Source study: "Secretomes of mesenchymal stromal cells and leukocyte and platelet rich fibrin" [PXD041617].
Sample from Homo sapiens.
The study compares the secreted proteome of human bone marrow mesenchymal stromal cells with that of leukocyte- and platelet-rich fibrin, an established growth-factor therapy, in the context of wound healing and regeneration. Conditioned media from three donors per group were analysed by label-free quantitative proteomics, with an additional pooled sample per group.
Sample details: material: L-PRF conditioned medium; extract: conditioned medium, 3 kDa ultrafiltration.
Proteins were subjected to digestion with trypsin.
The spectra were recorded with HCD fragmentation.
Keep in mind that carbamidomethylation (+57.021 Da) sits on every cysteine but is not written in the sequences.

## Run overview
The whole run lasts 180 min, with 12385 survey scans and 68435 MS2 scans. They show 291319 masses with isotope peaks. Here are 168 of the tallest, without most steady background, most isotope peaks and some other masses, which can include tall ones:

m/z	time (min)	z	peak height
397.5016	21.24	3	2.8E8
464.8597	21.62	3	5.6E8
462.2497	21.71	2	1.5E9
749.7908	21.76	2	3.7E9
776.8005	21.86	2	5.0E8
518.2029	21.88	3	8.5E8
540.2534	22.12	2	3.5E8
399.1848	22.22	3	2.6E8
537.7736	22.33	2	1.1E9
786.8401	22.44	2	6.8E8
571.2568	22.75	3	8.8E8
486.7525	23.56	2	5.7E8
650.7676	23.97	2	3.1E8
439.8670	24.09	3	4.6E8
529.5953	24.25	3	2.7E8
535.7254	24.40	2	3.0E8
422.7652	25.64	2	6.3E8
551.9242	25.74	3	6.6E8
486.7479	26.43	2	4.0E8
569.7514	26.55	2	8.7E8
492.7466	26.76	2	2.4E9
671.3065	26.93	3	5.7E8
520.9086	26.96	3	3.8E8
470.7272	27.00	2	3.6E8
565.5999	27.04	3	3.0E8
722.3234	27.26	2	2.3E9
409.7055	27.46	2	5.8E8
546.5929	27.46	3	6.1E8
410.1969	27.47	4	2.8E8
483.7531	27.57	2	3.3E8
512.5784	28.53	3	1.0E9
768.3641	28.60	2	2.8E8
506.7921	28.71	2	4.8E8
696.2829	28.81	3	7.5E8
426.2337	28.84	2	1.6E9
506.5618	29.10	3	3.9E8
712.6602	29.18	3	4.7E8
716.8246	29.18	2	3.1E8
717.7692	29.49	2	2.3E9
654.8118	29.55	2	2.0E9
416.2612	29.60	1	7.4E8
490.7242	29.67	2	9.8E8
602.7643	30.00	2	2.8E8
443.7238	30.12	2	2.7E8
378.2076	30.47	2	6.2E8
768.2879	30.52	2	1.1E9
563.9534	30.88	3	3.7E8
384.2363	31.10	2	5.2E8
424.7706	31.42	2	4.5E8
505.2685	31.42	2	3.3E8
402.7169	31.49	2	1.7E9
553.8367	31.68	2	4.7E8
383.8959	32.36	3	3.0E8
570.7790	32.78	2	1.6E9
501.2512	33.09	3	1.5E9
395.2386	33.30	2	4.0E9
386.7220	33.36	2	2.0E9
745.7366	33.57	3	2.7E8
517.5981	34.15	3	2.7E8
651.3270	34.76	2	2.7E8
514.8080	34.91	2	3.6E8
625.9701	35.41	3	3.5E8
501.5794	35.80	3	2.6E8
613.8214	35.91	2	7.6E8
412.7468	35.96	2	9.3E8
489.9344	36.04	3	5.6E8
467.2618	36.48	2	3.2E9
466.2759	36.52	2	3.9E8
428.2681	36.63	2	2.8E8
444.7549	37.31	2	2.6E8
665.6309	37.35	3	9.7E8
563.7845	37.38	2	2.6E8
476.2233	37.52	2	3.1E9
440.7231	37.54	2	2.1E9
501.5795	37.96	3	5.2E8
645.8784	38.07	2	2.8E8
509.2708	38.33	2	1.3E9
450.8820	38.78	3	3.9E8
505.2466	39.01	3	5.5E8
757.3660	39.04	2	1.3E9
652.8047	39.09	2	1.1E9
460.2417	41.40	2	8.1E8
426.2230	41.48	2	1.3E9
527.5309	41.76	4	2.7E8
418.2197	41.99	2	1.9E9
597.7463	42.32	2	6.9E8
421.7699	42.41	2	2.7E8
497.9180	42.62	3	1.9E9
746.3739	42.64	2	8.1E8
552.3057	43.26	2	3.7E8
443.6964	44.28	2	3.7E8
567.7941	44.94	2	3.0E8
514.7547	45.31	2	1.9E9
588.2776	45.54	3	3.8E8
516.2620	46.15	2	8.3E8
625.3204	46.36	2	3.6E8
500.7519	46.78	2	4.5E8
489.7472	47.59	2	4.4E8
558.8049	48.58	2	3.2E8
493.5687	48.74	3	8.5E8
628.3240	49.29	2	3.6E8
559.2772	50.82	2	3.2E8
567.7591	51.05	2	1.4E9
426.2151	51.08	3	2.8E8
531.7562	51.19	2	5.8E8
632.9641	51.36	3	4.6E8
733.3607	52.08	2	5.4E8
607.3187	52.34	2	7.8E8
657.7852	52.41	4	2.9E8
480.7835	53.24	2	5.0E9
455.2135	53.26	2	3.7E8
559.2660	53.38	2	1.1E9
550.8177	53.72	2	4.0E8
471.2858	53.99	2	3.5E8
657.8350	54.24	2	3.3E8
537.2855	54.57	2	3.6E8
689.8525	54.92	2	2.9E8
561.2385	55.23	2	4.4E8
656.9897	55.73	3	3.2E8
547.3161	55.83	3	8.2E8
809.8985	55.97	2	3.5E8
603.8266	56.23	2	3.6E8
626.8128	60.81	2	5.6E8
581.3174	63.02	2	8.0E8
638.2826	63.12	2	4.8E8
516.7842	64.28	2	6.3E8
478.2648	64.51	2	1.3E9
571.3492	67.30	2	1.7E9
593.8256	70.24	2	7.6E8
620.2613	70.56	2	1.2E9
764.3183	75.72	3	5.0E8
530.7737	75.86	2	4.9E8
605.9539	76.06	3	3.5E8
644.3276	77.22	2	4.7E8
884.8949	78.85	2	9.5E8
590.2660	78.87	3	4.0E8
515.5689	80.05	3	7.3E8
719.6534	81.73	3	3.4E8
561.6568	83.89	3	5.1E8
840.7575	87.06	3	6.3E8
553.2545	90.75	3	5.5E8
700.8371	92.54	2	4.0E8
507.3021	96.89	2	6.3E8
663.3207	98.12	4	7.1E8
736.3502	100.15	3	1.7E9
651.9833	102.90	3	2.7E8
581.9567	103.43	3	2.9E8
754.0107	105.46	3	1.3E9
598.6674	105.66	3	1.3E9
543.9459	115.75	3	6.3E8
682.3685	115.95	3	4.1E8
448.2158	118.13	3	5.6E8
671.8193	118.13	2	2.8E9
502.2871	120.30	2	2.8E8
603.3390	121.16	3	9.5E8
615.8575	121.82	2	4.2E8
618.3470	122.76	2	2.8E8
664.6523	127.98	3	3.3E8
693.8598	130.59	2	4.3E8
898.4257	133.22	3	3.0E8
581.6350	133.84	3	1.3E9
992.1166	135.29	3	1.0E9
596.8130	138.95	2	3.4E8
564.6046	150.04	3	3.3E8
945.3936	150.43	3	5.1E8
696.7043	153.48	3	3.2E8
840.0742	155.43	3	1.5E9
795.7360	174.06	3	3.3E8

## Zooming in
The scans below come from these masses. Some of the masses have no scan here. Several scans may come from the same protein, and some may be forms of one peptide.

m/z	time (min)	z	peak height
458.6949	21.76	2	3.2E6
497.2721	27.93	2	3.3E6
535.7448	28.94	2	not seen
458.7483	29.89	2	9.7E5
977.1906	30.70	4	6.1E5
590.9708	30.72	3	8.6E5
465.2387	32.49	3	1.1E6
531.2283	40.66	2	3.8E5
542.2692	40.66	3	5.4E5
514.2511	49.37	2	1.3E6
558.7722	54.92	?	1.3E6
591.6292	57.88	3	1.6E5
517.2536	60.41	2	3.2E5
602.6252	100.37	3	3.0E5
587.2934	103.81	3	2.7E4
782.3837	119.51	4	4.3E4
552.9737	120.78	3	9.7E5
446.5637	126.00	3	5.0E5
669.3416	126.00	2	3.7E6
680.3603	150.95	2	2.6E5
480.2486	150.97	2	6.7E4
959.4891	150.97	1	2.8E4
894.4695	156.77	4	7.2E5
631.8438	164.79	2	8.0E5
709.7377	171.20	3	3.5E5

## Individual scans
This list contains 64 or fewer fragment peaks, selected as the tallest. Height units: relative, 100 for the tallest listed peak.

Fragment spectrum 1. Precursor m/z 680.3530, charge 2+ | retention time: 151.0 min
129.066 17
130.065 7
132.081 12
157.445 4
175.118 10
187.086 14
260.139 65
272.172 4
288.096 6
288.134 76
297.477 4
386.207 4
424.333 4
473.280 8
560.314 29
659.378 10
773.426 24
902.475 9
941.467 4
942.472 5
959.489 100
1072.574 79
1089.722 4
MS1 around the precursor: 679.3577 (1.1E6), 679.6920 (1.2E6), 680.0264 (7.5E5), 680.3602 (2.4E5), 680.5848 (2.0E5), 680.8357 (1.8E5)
Proposed peptides:
1. TWIGENVSGLQR - confident, 99%
Protein: Coactosin-like protein (COTL1, Q14019)
Peak annotations:
| m/z | ion |
|---|---|
| 175.118 | y1 |
| 260.139 | a2 |
| 288.134 | b2 |
| 473.280 | y4 |
| 560.314 | y5 |
| 659.378 | y6 |
| 773.426 | y7 |
| 902.475 | y8 |
| 959.489 | y9 |
| 1072.574 | y10 |

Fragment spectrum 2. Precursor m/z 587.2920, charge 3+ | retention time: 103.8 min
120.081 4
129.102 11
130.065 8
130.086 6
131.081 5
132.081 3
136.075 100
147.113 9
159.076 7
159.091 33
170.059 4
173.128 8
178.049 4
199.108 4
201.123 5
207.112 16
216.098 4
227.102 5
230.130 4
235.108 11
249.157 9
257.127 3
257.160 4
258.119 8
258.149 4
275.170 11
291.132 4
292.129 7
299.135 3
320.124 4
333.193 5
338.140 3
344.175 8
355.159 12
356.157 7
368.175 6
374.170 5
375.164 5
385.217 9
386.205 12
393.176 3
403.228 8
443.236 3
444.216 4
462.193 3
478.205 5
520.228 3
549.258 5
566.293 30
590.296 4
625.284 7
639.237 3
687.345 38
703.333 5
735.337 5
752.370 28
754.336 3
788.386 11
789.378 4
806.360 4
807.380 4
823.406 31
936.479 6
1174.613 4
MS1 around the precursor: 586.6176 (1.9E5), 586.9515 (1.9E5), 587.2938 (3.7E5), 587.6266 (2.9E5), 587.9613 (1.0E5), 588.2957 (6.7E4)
Proposed peptides: unidentified

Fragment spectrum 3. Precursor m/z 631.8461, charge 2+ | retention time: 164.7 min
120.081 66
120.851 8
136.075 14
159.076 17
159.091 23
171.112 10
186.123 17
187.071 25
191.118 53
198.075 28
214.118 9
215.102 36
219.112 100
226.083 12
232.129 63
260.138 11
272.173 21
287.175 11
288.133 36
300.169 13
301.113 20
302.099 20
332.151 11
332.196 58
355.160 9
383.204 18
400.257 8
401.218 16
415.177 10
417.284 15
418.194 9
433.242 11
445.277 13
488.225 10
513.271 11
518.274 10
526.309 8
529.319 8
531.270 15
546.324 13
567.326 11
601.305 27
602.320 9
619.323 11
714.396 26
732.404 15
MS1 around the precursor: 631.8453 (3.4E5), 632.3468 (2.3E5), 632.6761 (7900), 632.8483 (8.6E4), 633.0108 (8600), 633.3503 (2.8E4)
Proposed peptides:
1. FALITWIGENV - fairly confident, 90%
Protein: Coactosin-like protein (COTL1, Q14019)
Peak annotations:
| m/z | ion |
|---|---|
| 120.081 | F immonium |
| 159.076 | int GE-CO |
| 159.091 | W immonium |
| 171.112 | int IG |
| 187.071 | int GE |
| 191.118 | a2 |
| 214.118 | y2-H2O |
| 215.102 | y2-NH3 |
| 219.112 | b2 |
| 232.129 | y2 |
| 260.138 | int TW-CO |
| 272.173 | int WI-CO |
| 288.133 | int TW |
| 300.169 | int WI |
| 301.113 | int GEN |
| 332.196 | b3 |
| 383.204 | int ITW-H2O |
| 401.218 | int ITW |
| 417.284 | a4 |
| 418.194 | y4 |
| 445.277 | b4 |
| 513.271 | y5-H2O |
| 531.270 | y5 |
| 546.324 | b5 |
| 714.396 | b6-H2O |
| 732.404 | b6 |

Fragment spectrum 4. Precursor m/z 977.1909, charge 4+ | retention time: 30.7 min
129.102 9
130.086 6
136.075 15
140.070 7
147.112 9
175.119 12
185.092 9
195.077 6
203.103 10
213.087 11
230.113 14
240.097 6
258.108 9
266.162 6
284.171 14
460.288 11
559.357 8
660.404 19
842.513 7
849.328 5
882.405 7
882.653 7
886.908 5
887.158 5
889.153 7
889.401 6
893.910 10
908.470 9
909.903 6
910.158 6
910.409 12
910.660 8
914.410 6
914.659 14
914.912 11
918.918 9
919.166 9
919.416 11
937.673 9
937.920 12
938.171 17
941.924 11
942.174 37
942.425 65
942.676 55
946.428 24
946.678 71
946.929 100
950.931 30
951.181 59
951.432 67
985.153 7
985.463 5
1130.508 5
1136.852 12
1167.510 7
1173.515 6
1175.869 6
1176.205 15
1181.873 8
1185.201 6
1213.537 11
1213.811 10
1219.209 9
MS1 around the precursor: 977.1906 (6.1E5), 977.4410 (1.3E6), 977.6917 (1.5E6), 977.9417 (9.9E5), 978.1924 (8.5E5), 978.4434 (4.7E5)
Proposed peptides: not identified

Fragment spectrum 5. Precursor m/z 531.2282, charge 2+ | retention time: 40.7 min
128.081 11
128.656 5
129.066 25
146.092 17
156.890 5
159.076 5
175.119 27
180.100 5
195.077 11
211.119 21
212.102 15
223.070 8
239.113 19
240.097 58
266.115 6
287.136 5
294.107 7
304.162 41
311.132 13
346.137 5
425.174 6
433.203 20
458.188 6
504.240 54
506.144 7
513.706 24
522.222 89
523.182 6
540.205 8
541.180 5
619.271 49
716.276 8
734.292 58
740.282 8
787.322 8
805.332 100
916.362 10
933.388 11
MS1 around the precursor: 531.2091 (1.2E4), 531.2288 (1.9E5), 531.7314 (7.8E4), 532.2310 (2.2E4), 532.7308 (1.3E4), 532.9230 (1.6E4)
Proposed peptides:
1. QQADDAEER - confident, 99%
Protein: Isoform 2 of Tropomyosin alpha-3 chain (TPM3, P06753-2) (or a close relative)
Peak annotations:
| m/z | ion |
|---|---|
| 175.119 | y1 |
| 239.113 | b2-H2O |
| 240.097 | b2-NH3 |
| 287.136 | y2-NH3 |
| 304.162 | y2 |
| 311.132 | b3-NH3 |
| 425.174 | b4-H2O |
| 433.203 | y3 |
| 458.188 | y8-H2O++ |
| 504.240 | y4 |
| 522.222 | precursor-H2O++ |
| 540.205 | b5-H2O |
| 619.271 | y5 |
| 716.276 | y6-H2O |
| 734.292 | y6 |
| 740.282 | b7-H2O |
| 787.322 | y7-H2O |
| 805.332 | y7 |
| 916.362 | y8-NH3 |
| 933.388 | y8 |

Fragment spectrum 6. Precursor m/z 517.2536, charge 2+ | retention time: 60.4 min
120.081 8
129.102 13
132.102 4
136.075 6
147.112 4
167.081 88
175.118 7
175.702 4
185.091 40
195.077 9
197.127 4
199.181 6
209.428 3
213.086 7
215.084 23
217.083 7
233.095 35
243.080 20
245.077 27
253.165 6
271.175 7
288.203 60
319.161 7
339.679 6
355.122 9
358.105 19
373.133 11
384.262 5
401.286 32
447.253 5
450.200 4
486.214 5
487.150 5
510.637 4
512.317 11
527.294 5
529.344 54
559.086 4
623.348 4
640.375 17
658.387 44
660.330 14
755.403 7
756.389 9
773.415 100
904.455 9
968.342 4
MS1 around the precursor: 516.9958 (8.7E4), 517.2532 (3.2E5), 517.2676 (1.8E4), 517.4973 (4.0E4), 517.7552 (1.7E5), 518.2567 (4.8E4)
Proposed peptides:
1. EMDEQIRL - confident, 99%
Protein: Isoform 2 of Tropomyosin alpha-3 chain (TPM3, P06753-2) (or a close relative)
Peak annotations:
| m/z | ion |
|---|---|
| 132.102 | y1 |
| 217.083 | int DE-CO |
| 233.095 | a2 |
| 243.080 | b2-H2O |
| 245.077 | int DE |
| 271.175 | y2-NH3 |
| 288.203 | y2 |
| 355.122 | int DEQ-H2O |
| 358.105 | b3-H2O |
| 373.133 | int DEQ |
| 384.262 | y3-NH3 |
| 401.286 | y3 |
| 487.150 | b4-H2O |
| 512.317 | y4-NH3 |
| 527.294 | int EQIR |
| 529.344 | y4 |
| 640.375 | y5-H2O |
| 658.387 | y5 |
| 755.403 | y6-H2O |
| 756.389 | y6-NH3 |
| 773.415 | y6 |
| 904.455 | y7 |

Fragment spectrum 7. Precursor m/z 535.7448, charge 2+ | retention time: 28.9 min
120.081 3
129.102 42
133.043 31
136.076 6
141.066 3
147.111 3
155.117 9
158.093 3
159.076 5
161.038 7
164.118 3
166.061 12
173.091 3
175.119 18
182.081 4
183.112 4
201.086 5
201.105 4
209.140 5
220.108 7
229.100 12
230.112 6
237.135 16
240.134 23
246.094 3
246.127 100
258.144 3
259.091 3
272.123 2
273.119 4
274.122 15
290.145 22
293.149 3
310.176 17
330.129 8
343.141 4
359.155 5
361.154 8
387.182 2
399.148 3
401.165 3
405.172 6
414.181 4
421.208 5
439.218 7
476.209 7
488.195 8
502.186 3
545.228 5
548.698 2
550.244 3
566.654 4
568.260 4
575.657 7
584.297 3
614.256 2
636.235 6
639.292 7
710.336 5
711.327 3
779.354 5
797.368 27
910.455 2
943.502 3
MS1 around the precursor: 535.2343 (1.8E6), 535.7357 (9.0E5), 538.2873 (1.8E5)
Proposed peptides:
1. CLSAAEEKY - confident, 99%
Protein: Isoform 2 of Tropomyosin alpha-3 chain (TPM3, P06753-2) (or a close relative)
Peak annotations:
| m/z | ion |
|---|---|
| 133.043 | a1 |
| 136.076 | Y immonium |
| 141.066 | int SA-H2O |
| 159.076 | int SA |
| 173.091 | int AE-CO |
| 182.081 | y1 |
| 201.086 | int AE |
| 230.112 | int SAA |
| 240.134 | int EK-H2O |
| 246.127 | a2 |
| 258.144 | int EK |
| 259.091 | int EE |
| 272.123 | int AAE |
| 274.122 | b2 |
| 293.149 | y2-NH3 |
| 310.176 | y2 |
| 330.129 | int AEE |
| 343.141 | b3-H2O |
| 359.155 | int SAAE |
| 361.154 | b3 |
| 401.165 | int AAEE |
| 414.181 | b4-H2O |
| 421.208 | y3-H2O |
| 439.218 | y3 |
| 550.244 | y4-H2O |
| 568.260 | y4 |
| 614.256 | b6-H2O |
| 639.292 | y5 |
| 710.336 | y6 |
| 779.354 | y7-H2O |
| 797.368 | y7 |
| 910.455 | y8 |

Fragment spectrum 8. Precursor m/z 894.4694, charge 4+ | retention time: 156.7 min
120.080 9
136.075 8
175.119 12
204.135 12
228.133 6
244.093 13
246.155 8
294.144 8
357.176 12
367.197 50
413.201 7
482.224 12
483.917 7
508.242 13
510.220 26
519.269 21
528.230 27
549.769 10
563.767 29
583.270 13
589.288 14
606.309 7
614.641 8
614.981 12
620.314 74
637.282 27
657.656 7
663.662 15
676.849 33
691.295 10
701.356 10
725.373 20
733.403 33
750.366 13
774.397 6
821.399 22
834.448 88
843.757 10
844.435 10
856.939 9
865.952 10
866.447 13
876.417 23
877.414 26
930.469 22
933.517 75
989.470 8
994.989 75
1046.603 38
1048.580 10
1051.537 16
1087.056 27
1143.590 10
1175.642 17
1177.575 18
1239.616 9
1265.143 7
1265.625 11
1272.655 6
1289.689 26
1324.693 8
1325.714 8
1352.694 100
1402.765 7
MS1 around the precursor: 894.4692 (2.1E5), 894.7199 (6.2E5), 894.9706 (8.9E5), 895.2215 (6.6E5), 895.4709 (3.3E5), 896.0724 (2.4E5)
Proposed peptides: no confident match

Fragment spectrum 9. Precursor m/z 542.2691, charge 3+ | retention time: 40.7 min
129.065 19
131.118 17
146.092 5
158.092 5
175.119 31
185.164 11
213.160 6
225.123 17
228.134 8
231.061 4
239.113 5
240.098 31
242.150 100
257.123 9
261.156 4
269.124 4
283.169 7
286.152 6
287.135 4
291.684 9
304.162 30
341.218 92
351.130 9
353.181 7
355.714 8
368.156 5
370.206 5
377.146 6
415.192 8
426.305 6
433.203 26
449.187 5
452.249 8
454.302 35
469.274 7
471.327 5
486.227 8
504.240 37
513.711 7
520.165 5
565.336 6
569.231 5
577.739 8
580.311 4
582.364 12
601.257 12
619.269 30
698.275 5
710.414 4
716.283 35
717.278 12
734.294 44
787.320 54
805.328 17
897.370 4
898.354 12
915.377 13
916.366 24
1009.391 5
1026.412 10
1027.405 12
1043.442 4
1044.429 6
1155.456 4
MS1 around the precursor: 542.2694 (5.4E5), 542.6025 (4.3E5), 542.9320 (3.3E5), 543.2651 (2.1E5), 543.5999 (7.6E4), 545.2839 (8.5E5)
Proposed peptides: none found

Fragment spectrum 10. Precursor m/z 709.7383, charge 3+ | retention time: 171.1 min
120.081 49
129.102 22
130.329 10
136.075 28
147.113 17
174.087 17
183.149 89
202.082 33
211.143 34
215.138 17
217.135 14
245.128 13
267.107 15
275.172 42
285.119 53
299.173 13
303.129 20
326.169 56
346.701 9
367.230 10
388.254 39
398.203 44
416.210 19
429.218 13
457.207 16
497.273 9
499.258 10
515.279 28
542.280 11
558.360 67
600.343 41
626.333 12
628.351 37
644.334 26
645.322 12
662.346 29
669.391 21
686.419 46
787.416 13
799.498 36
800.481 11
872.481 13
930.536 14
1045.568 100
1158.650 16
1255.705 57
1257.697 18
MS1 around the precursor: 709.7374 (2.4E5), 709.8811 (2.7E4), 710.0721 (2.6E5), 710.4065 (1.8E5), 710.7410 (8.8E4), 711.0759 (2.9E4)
Proposed peptides:
1. NSTIVFPLPIDMLQGIIGAK - fairly confident, 90%
Protein: Stomatin (STOM, P27105)
Peak annotations:
| m/z | ion |
|---|---|
| 120.081 | F immonium |
| 129.102 | y1-H2O |
| 147.113 | y1 |
| 174.087 | a2 |
| 183.149 | int PL-CO |
| 202.082 | b2 |
| 211.143 | int PL |
| 215.138 | int TI |
| 245.128 | int FP |
| 275.172 | y3 |
| 285.119 | b3-H2O |
| 303.129 | b3 |
| 326.169 | int PID |
| 388.254 | y4 |
| 398.203 | b4-H2O |
| 416.210 | b4 |
| 457.207 | int PIDM |
| 497.273 | b5-H2O |
| 515.279 | b5 |
| 558.360 | y6 |
| 628.351 | y12++ |
| 644.334 | b6-H2O |
| 645.322 | b6-NH3 |
| 662.346 | b6 |
| 669.391 | y7-NH3 |
| 686.419 | y7 |
| 799.498 | y8 |
| 872.481 | b8 |
| 930.536 | y9 |
| 1045.568 | y10 |
| 1158.650 | y11 |
| 1255.705 | y12 |

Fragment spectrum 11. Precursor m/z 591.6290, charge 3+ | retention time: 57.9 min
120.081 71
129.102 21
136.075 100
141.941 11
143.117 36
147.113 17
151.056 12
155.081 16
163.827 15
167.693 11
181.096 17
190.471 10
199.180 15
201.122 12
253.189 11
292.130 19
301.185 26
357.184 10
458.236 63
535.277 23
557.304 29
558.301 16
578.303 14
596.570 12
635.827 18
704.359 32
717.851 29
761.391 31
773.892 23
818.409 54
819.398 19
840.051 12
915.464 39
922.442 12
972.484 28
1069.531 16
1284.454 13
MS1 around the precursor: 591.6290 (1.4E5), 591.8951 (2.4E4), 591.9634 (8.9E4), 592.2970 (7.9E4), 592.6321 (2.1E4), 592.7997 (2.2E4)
Proposed peptides:
1. GLYQGAGGPGPGGFGAQGPK - fairly confident, 90%
Protein: Heat shock 70 kDa protein 1A (HSPA1A, P0DMV8)
Peak annotations:
| m/z | ion |
|---|---|
| 120.081 | F immonium |
| 129.102 | y1-H2O |
| 136.075 | Y immonium |
| 143.117 | a2 |
| 147.113 | y1 |
| 155.081 | int GP |
| 292.130 | int YQ |
| 301.185 | y3 |
| 458.236 | y10++ |
| 535.277 | y12++ |
| 557.304 | y6 |
| 704.359 | y7 |
| 761.391 | y8 |
| 818.409 | y9 |
| 915.464 | y10 |
| 972.484 | y11 |
| 1069.531 | y12 |

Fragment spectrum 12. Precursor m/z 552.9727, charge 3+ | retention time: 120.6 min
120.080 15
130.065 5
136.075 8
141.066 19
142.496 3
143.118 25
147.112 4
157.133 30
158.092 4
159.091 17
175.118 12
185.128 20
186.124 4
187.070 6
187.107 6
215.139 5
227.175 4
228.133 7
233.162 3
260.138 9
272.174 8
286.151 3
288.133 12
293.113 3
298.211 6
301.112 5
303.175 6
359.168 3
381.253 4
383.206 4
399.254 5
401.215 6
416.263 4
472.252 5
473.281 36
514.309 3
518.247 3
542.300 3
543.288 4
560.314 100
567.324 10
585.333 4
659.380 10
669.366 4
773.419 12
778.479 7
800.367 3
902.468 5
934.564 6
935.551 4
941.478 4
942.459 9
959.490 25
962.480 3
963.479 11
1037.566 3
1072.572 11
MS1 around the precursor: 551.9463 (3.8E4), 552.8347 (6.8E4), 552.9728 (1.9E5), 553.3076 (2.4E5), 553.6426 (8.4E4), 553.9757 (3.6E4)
Against scan 1, this peptide measures about 297.20 Da heavier. The peaks in common include that scan's y1, y4, y5, y6, y7, y8, y9 and y10. Moved by the same mass: that scan's b2 to 585.333 (b5 here).
Proposed peptides:
1. ALITWIGENVSGLQR - confident, 99%
Protein: Coactosin-like protein (COTL1, Q14019)
Peak annotations:
| m/z | ion |
|---|---|
| 157.133 | a2 |
| 158.092 | y1-NH3 |
| 159.091 | W immonium |
| 175.118 | y1 |
| 185.128 | b2 |
| 187.070 | int GE |
| 187.107 | int VS |
| 215.139 | int IT |
| 227.175 | int LI |
| 260.138 | int TW-CO |
| 286.151 | y2-NH3 |
| 288.133 | int TW |
| 298.211 | b3 |
| 301.112 | int GEN |
| 303.175 | y2 |
| 381.253 | b4-H2O |
| 383.206 | int ITW-H2O |
| 399.254 | b4 |
| 401.215 | int ITW |
| 416.263 | y3 |
| 473.281 | y4 |
| 542.300 | y5-H2O |
| 543.288 | y5-NH3 |
| 560.314 | y5 |
| 567.324 | b5-H2O |
| 585.333 | b5 |
| 659.380 | y6 |
| 773.419 | y7 |
| 902.468 | y8 |
| 941.478 | y9-H2O |
| 942.459 | y9-NH3 |
| 959.490 | y9 |
| 1072.572 | y10 |

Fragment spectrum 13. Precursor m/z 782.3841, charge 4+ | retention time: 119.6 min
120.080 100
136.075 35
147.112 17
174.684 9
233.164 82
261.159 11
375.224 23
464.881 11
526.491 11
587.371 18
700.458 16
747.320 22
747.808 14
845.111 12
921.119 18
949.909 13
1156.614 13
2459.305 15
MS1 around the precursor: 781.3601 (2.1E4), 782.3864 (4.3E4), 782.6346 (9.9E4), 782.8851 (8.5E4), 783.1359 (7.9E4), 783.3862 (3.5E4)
Proposed peptides: no peptide assigned

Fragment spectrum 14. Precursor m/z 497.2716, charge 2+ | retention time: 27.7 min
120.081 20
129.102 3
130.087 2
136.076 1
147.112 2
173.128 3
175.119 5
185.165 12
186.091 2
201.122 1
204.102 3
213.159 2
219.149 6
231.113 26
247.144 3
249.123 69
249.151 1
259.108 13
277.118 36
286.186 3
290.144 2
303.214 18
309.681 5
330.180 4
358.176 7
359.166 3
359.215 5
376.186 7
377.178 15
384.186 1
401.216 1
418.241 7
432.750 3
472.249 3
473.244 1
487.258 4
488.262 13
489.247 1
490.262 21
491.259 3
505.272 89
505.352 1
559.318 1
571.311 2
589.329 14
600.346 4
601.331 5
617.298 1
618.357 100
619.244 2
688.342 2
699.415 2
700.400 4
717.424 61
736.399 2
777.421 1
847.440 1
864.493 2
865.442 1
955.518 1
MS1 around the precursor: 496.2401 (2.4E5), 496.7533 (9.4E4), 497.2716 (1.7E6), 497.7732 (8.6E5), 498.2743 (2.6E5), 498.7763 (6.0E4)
Proposed peptides:
1. EFVISDRK - confident, 99%
Protein: Coactosin-like protein (COTL1, Q14019)
Peak annotations:
| m/z | ion |
|---|---|
| 120.081 | F immonium |
| 129.102 | y1-H2O |
| 130.087 | y1-NH3 |
| 147.112 | y1 |
| 173.128 | int IS-CO |
| 185.165 | int VI-CO |
| 201.122 | int IS |
| 213.159 | int VI |
| 219.149 | int FV-CO |
| 247.144 | int FV |
| 249.123 | a2 |
| 259.108 | b2-H2O |
| 277.118 | b2 |
| 286.186 | y2-NH3 |
| 303.214 | y2 |
| 309.681 | y5++ |
| 358.176 | b3-H2O |
| 359.166 | int SDR |
| 359.215 | y6++ |
| 376.186 | b3 |
| 401.216 | y3-NH3 |
| 418.241 | y3 |
| 432.750 | y7++ |
| 472.249 | int ISDR |
| 487.258 | y4-H2O |
| 488.262 | precursor-H2O++ |
| 505.272 | y4 |
| 600.346 | y5-H2O |
| 601.331 | y5-NH3 |
| 618.357 | y5 |
| 699.415 | y6-H2O |
| 700.400 | y6-NH3 |
| 717.424 | y6 |
| 864.493 | y7 |

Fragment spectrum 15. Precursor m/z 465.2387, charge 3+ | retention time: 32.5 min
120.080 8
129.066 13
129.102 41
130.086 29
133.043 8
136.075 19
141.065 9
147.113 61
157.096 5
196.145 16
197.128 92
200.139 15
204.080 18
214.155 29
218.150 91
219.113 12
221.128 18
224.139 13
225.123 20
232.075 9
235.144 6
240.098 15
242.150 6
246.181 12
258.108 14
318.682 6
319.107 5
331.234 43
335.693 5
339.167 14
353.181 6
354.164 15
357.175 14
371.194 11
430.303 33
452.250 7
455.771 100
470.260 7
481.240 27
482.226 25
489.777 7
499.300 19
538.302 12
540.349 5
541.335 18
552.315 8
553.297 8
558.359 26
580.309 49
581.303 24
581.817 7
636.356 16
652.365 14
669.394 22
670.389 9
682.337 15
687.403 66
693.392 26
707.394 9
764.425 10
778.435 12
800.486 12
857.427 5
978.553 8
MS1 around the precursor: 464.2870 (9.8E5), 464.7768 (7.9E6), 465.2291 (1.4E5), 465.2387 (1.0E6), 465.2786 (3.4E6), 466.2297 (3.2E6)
Proposed peptides:
1. CASPSLAAHGPLGR - fairly confident, 90%
Protein: Platelet glycoprotein IX (GP9, P14770)
Peak annotations:
| m/z | ion |
|---|---|
| 133.043 | a1 |
| 204.080 | a2 |
| 232.075 | b2 |
| 318.682 | y6++ |
| 319.107 | b3 |
| 489.777 | y10++ |
| 499.300 | y5 |
| 538.302 | y11++ |
| 581.817 | y12++ |
| 636.356 | y6 |
| 707.394 | y7 |
| 778.435 | y8 |
| 978.553 | y10 |

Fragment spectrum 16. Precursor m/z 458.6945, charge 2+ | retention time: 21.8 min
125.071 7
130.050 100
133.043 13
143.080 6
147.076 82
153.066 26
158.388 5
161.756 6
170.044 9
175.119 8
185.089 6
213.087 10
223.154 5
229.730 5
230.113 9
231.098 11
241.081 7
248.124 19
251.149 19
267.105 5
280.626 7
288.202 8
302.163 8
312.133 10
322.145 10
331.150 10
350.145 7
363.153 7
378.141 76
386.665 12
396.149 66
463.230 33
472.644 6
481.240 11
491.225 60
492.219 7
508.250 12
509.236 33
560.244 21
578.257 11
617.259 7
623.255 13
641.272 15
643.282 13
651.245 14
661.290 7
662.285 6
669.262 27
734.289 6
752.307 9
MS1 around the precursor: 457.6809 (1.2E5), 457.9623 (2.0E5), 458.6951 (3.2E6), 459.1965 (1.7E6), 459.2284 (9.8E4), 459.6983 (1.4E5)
Proposed peptides:
1. EEHLCTQ - fairly confident, 95%
Protein: Isoform 2 of Tropomyosin alpha-3 chain (TPM3, P06753-2)
Peak annotations:
| m/z | ion |
|---|---|
| 130.050 | y1-NH3 |
| 133.043 | C(cam) immonium |
| 147.076 | y1 |
| 223.154 | int HL-CO |
| 230.113 | y2-H2O |
| 231.098 | a2 |
| 241.081 | b2-H2O |
| 248.124 | y2 |
| 251.149 | int HL |
| 378.141 | b3-H2O |
| 396.149 | b3 |
| 481.240 | a4 |
| 491.225 | b4-H2O |
| 509.236 | b4 |
| 641.272 | y5-NH3 |
| 651.245 | b5-H2O |
| 669.262 | b5 |
| 752.307 | b6-H2O |

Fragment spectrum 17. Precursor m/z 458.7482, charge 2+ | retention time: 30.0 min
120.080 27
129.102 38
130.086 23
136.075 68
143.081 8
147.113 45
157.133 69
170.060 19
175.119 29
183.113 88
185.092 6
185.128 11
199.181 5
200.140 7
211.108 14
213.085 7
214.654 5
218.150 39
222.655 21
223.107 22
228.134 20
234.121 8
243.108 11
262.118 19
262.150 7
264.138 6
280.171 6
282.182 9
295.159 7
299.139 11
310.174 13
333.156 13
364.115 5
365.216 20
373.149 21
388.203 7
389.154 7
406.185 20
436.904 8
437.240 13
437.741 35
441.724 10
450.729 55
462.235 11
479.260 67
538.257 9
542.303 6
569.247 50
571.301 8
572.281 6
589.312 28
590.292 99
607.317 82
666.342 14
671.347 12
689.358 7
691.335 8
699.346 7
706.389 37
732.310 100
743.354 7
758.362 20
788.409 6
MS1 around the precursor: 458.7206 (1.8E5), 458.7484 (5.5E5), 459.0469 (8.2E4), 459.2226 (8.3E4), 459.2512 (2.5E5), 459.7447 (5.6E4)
Proposed peptides:
1. [Glu->pyro-Glu]-EVVQNFAK - leaning, 75%
Protein: Coactosin-like protein (COTL1, Q14019), if the peptide is right
Peak annotations:
| m/z | ion |
|---|---|
| 120.080 | F immonium |
| 129.102 | y1-H2O |
| 130.086 | y1-NH3 |
| 147.113 | y1 |
| 183.113 | a2 |
| 200.140 | y2-H2O |
| 211.108 | b2 |
| 218.150 | y2 |
| 228.134 | int VQ |
| 243.108 | int QN |
| 262.118 | int NF |
| 282.182 | a3 |
| 310.174 | b3 |
| 333.156 | int NFA |
| 365.216 | y3 |
| 462.235 | y4-NH3 |
| 479.260 | y4 |
| 590.292 | y5-NH3 |
| 607.317 | y5 |
| 671.347 | a6 |
| 689.358 | y6-NH3 |
| 699.346 | b6 |
| 706.389 | y6 |

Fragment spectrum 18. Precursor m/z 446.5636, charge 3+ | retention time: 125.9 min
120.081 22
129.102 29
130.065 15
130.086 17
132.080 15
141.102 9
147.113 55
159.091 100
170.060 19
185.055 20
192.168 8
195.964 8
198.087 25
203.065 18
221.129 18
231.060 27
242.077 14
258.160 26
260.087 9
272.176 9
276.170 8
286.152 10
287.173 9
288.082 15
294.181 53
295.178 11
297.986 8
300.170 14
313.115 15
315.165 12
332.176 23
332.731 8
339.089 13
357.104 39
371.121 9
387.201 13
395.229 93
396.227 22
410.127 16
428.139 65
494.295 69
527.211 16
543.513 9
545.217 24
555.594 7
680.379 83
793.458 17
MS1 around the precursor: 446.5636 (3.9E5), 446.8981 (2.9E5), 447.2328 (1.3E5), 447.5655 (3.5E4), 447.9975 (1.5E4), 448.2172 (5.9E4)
Proposed peptides:
1. DDGSAVIWVTFK - confident, 99%
Protein: Coactosin-like protein (COTL1, Q14019)
Peak annotations:
| m/z | ion |
|---|---|
| 120.081 | F immonium |
| 129.102 | y1-H2O |
| 130.086 | y1-NH3 |
| 147.113 | y1 |
| 159.091 | W immonium |
| 203.065 | a2 |
| 231.060 | b2 |
| 258.160 | int WV-CO |
| 260.087 | a3 |
| 272.176 | int IW-CO |
| 276.170 | y2-H2O |
| 286.152 | int WV |
| 288.082 | b3 |
| 294.181 | y2 |
| 300.170 | int IW |
| 315.165 | int GSAV |
| 332.176 | y5-NH3++ |
| 357.104 | b4-H2O |
| 387.201 | int WVT |
| 395.229 | y3 |
| 428.139 | b5-H2O |
| 494.295 | y4 |
| 527.211 | b6-H2O |
| 545.217 | b6 |
| 680.379 | y5 |
| 793.458 | y6 |

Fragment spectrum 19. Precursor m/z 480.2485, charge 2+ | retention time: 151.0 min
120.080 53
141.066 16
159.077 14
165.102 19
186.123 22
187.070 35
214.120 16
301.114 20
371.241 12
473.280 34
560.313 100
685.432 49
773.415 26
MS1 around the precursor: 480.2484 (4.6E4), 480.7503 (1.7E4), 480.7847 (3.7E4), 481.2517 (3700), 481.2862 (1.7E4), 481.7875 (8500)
Relative to scan 1, the neutral mass is about 400.21 Da lighter. Recurring here: scan 1's y4, y5 and y7.
Proposed peptides:
1. GENVSGLQR - confident, 99%
Protein: Coactosin-like protein (COTL1, Q14019)
Peak annotations:
| m/z | ion |
|---|---|
| 159.077 | a2 |
| 186.123 | int NV-CO |
| 187.070 | b2 |
| 214.120 | int NV |
| 301.114 | b3 |
| 473.280 | y4 |
| 560.313 | y5 |
| 773.415 | y7 |

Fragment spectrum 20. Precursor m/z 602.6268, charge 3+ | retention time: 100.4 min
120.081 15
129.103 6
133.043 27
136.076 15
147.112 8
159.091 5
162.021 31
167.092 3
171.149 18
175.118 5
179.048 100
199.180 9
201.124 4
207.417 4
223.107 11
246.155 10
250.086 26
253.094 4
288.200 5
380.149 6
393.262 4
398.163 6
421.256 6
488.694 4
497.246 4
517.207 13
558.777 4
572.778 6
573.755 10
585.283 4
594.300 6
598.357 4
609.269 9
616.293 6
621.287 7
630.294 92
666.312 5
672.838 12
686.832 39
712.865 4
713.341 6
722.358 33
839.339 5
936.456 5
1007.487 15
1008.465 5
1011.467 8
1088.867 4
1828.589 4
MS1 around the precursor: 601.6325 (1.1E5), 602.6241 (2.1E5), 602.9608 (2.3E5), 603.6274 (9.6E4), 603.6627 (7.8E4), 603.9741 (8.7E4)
Proposed peptides:
1. LLGHWEEAAHDLALAC - confident, 99%
Protein: Hsc70-interacting protein (ST13, P50502) (or a close relative)
Peak annotations:
| m/z | ion |
|---|---|
| 133.043 | C(cam) immonium |
| 159.091 | W immonium |
| 179.048 | y1 |
| 199.180 | a2 |
| 250.086 | y2 |
| 253.094 | int HD |
| 393.262 | a4 |
| 421.256 | b4 |
| 572.778 | b10++ |
| 621.287 | b11-H2O++ |
| 630.294 | b11++ |
| 686.832 | b12++ |
| 713.341 | b13-H2O++ |
| 722.358 | b13++ |
| 936.456 | b8 |
| 1007.487 | b9 |

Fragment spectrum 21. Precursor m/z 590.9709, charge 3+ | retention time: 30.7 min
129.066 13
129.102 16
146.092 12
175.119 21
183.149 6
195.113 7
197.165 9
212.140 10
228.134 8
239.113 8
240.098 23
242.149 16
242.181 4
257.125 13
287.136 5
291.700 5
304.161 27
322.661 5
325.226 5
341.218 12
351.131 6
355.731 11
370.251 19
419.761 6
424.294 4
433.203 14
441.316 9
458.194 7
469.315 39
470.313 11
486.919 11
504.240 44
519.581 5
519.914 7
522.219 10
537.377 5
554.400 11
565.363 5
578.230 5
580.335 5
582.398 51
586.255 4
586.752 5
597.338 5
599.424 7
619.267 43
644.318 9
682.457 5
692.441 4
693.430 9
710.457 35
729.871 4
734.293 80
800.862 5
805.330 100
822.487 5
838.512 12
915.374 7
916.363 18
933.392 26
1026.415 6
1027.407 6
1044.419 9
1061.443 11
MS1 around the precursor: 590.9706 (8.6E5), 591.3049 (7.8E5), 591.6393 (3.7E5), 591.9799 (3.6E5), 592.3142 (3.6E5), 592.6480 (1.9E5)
Relative to scan 5, this peptide measures about 709.45 Da heavier. The peaks in common include scan 5's y1, y2, y3, y4, y5, y6, y7 and y8.
Proposed peptides:
1. KIQVLQQQADDAEER - confident, 99%
Protein: Isoform 2 of Tropomyosin alpha-3 chain (TPM3, P06753-2) (or a close relative)
Peak annotations:
| m/z | ion |
|---|---|
| 175.119 | y1 |
| 228.134 | int QV |
| 242.149 | int IQ |
| 257.125 | int QQ |
| 287.136 | y2-NH3 |
| 291.700 | b5++ |
| 304.161 | y2 |
| 341.218 | int IQV |
| 355.731 | b6++ |
| 419.761 | b7++ |
| 433.203 | y3 |
| 441.316 | a4 |
| 458.194 | y8-H2O++ |
| 469.315 | b4 |
| 504.240 | y4 |
| 522.219 | y9-H2O++ |
| 554.400 | a5 |
| 565.363 | b5-NH3 |
| 582.398 | b5 |
| 586.255 | y10-H2O++ |
| 586.752 | y10-H2O++ 13C |
| 619.267 | y5 |
| 682.457 | a6 |
| 692.441 | b6-H2O |
| 693.430 | b6-NH3 |
| 710.457 | b6 |
| 734.293 | y6 |
| 805.330 | y7 |
| 838.512 | b7 |
| 915.374 | y8-H2O |
| 916.363 | y8-NH3 |
| 933.392 | y8 |
| 1044.419 | y9-NH3 |
| 1061.443 | y9 |

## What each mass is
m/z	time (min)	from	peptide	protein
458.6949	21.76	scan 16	EEHLCTQ	TPM3
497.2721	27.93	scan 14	EFVISDRK	COTL1
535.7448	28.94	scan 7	CLSAAEEKY	TPM3 (or a close relative)
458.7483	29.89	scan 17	[Glu->pyro-Glu]-EVVQNFAK (uncertain)	COTL1, if the peptide is right
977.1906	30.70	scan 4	not assigned	-
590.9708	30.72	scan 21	KIQVLQQQADDAEER	TPM3 (or a close relative)
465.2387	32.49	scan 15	CASPSLAAHGPLGR	GP9
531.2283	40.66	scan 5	QQADDAEER	TPM3 (or a close relative)
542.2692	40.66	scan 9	not assigned	-
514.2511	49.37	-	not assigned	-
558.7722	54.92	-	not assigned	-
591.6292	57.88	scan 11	GLYQGAGGPGPGGFGAQGPK	HSPA1A
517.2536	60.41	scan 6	EMDEQIRL	TPM3 (or a close relative)
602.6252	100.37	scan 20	LLGHWEEAAHDLALAC	ST13 (or a close relative)
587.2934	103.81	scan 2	not assigned	-
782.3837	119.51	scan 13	not assigned	-
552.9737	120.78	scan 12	ALITWIGENVSGLQR	COTL1
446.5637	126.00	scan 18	DDGSAVIWVTFK	COTL1
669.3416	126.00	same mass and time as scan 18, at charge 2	DDGSAVIWVTFK	COTL1
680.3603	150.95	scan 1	TWIGENVSGLQR	COTL1
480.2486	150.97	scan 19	GENVSGLQR	COTL1
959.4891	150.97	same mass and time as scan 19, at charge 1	GENVSGLQR	COTL1
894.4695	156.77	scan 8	not assigned	-
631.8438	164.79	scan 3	FALITWIGENV	COTL1
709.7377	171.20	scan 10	NSTIVFPLPIDMLQGIIGAK	STOM

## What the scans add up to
- Scans 1, 3, 12, 14, 18 and 19: 6 peptides of Coactosin-like protein (COTL1, Q14019). These scans cover residues 19-30, 76-91 and 111-118 of its 142 residues. Scan 17 may belong here too.
- Scans 5, 6, 7, 16 and 21: 5 peptides of Isoform 2 of Tropomyosin alpha-3 chain (TPM3, P06753-2). These scans cover residues 13-27, 156-163, 170-178 and 229-235 of its 248 residues. 4 of the peptides could also come from a close relative.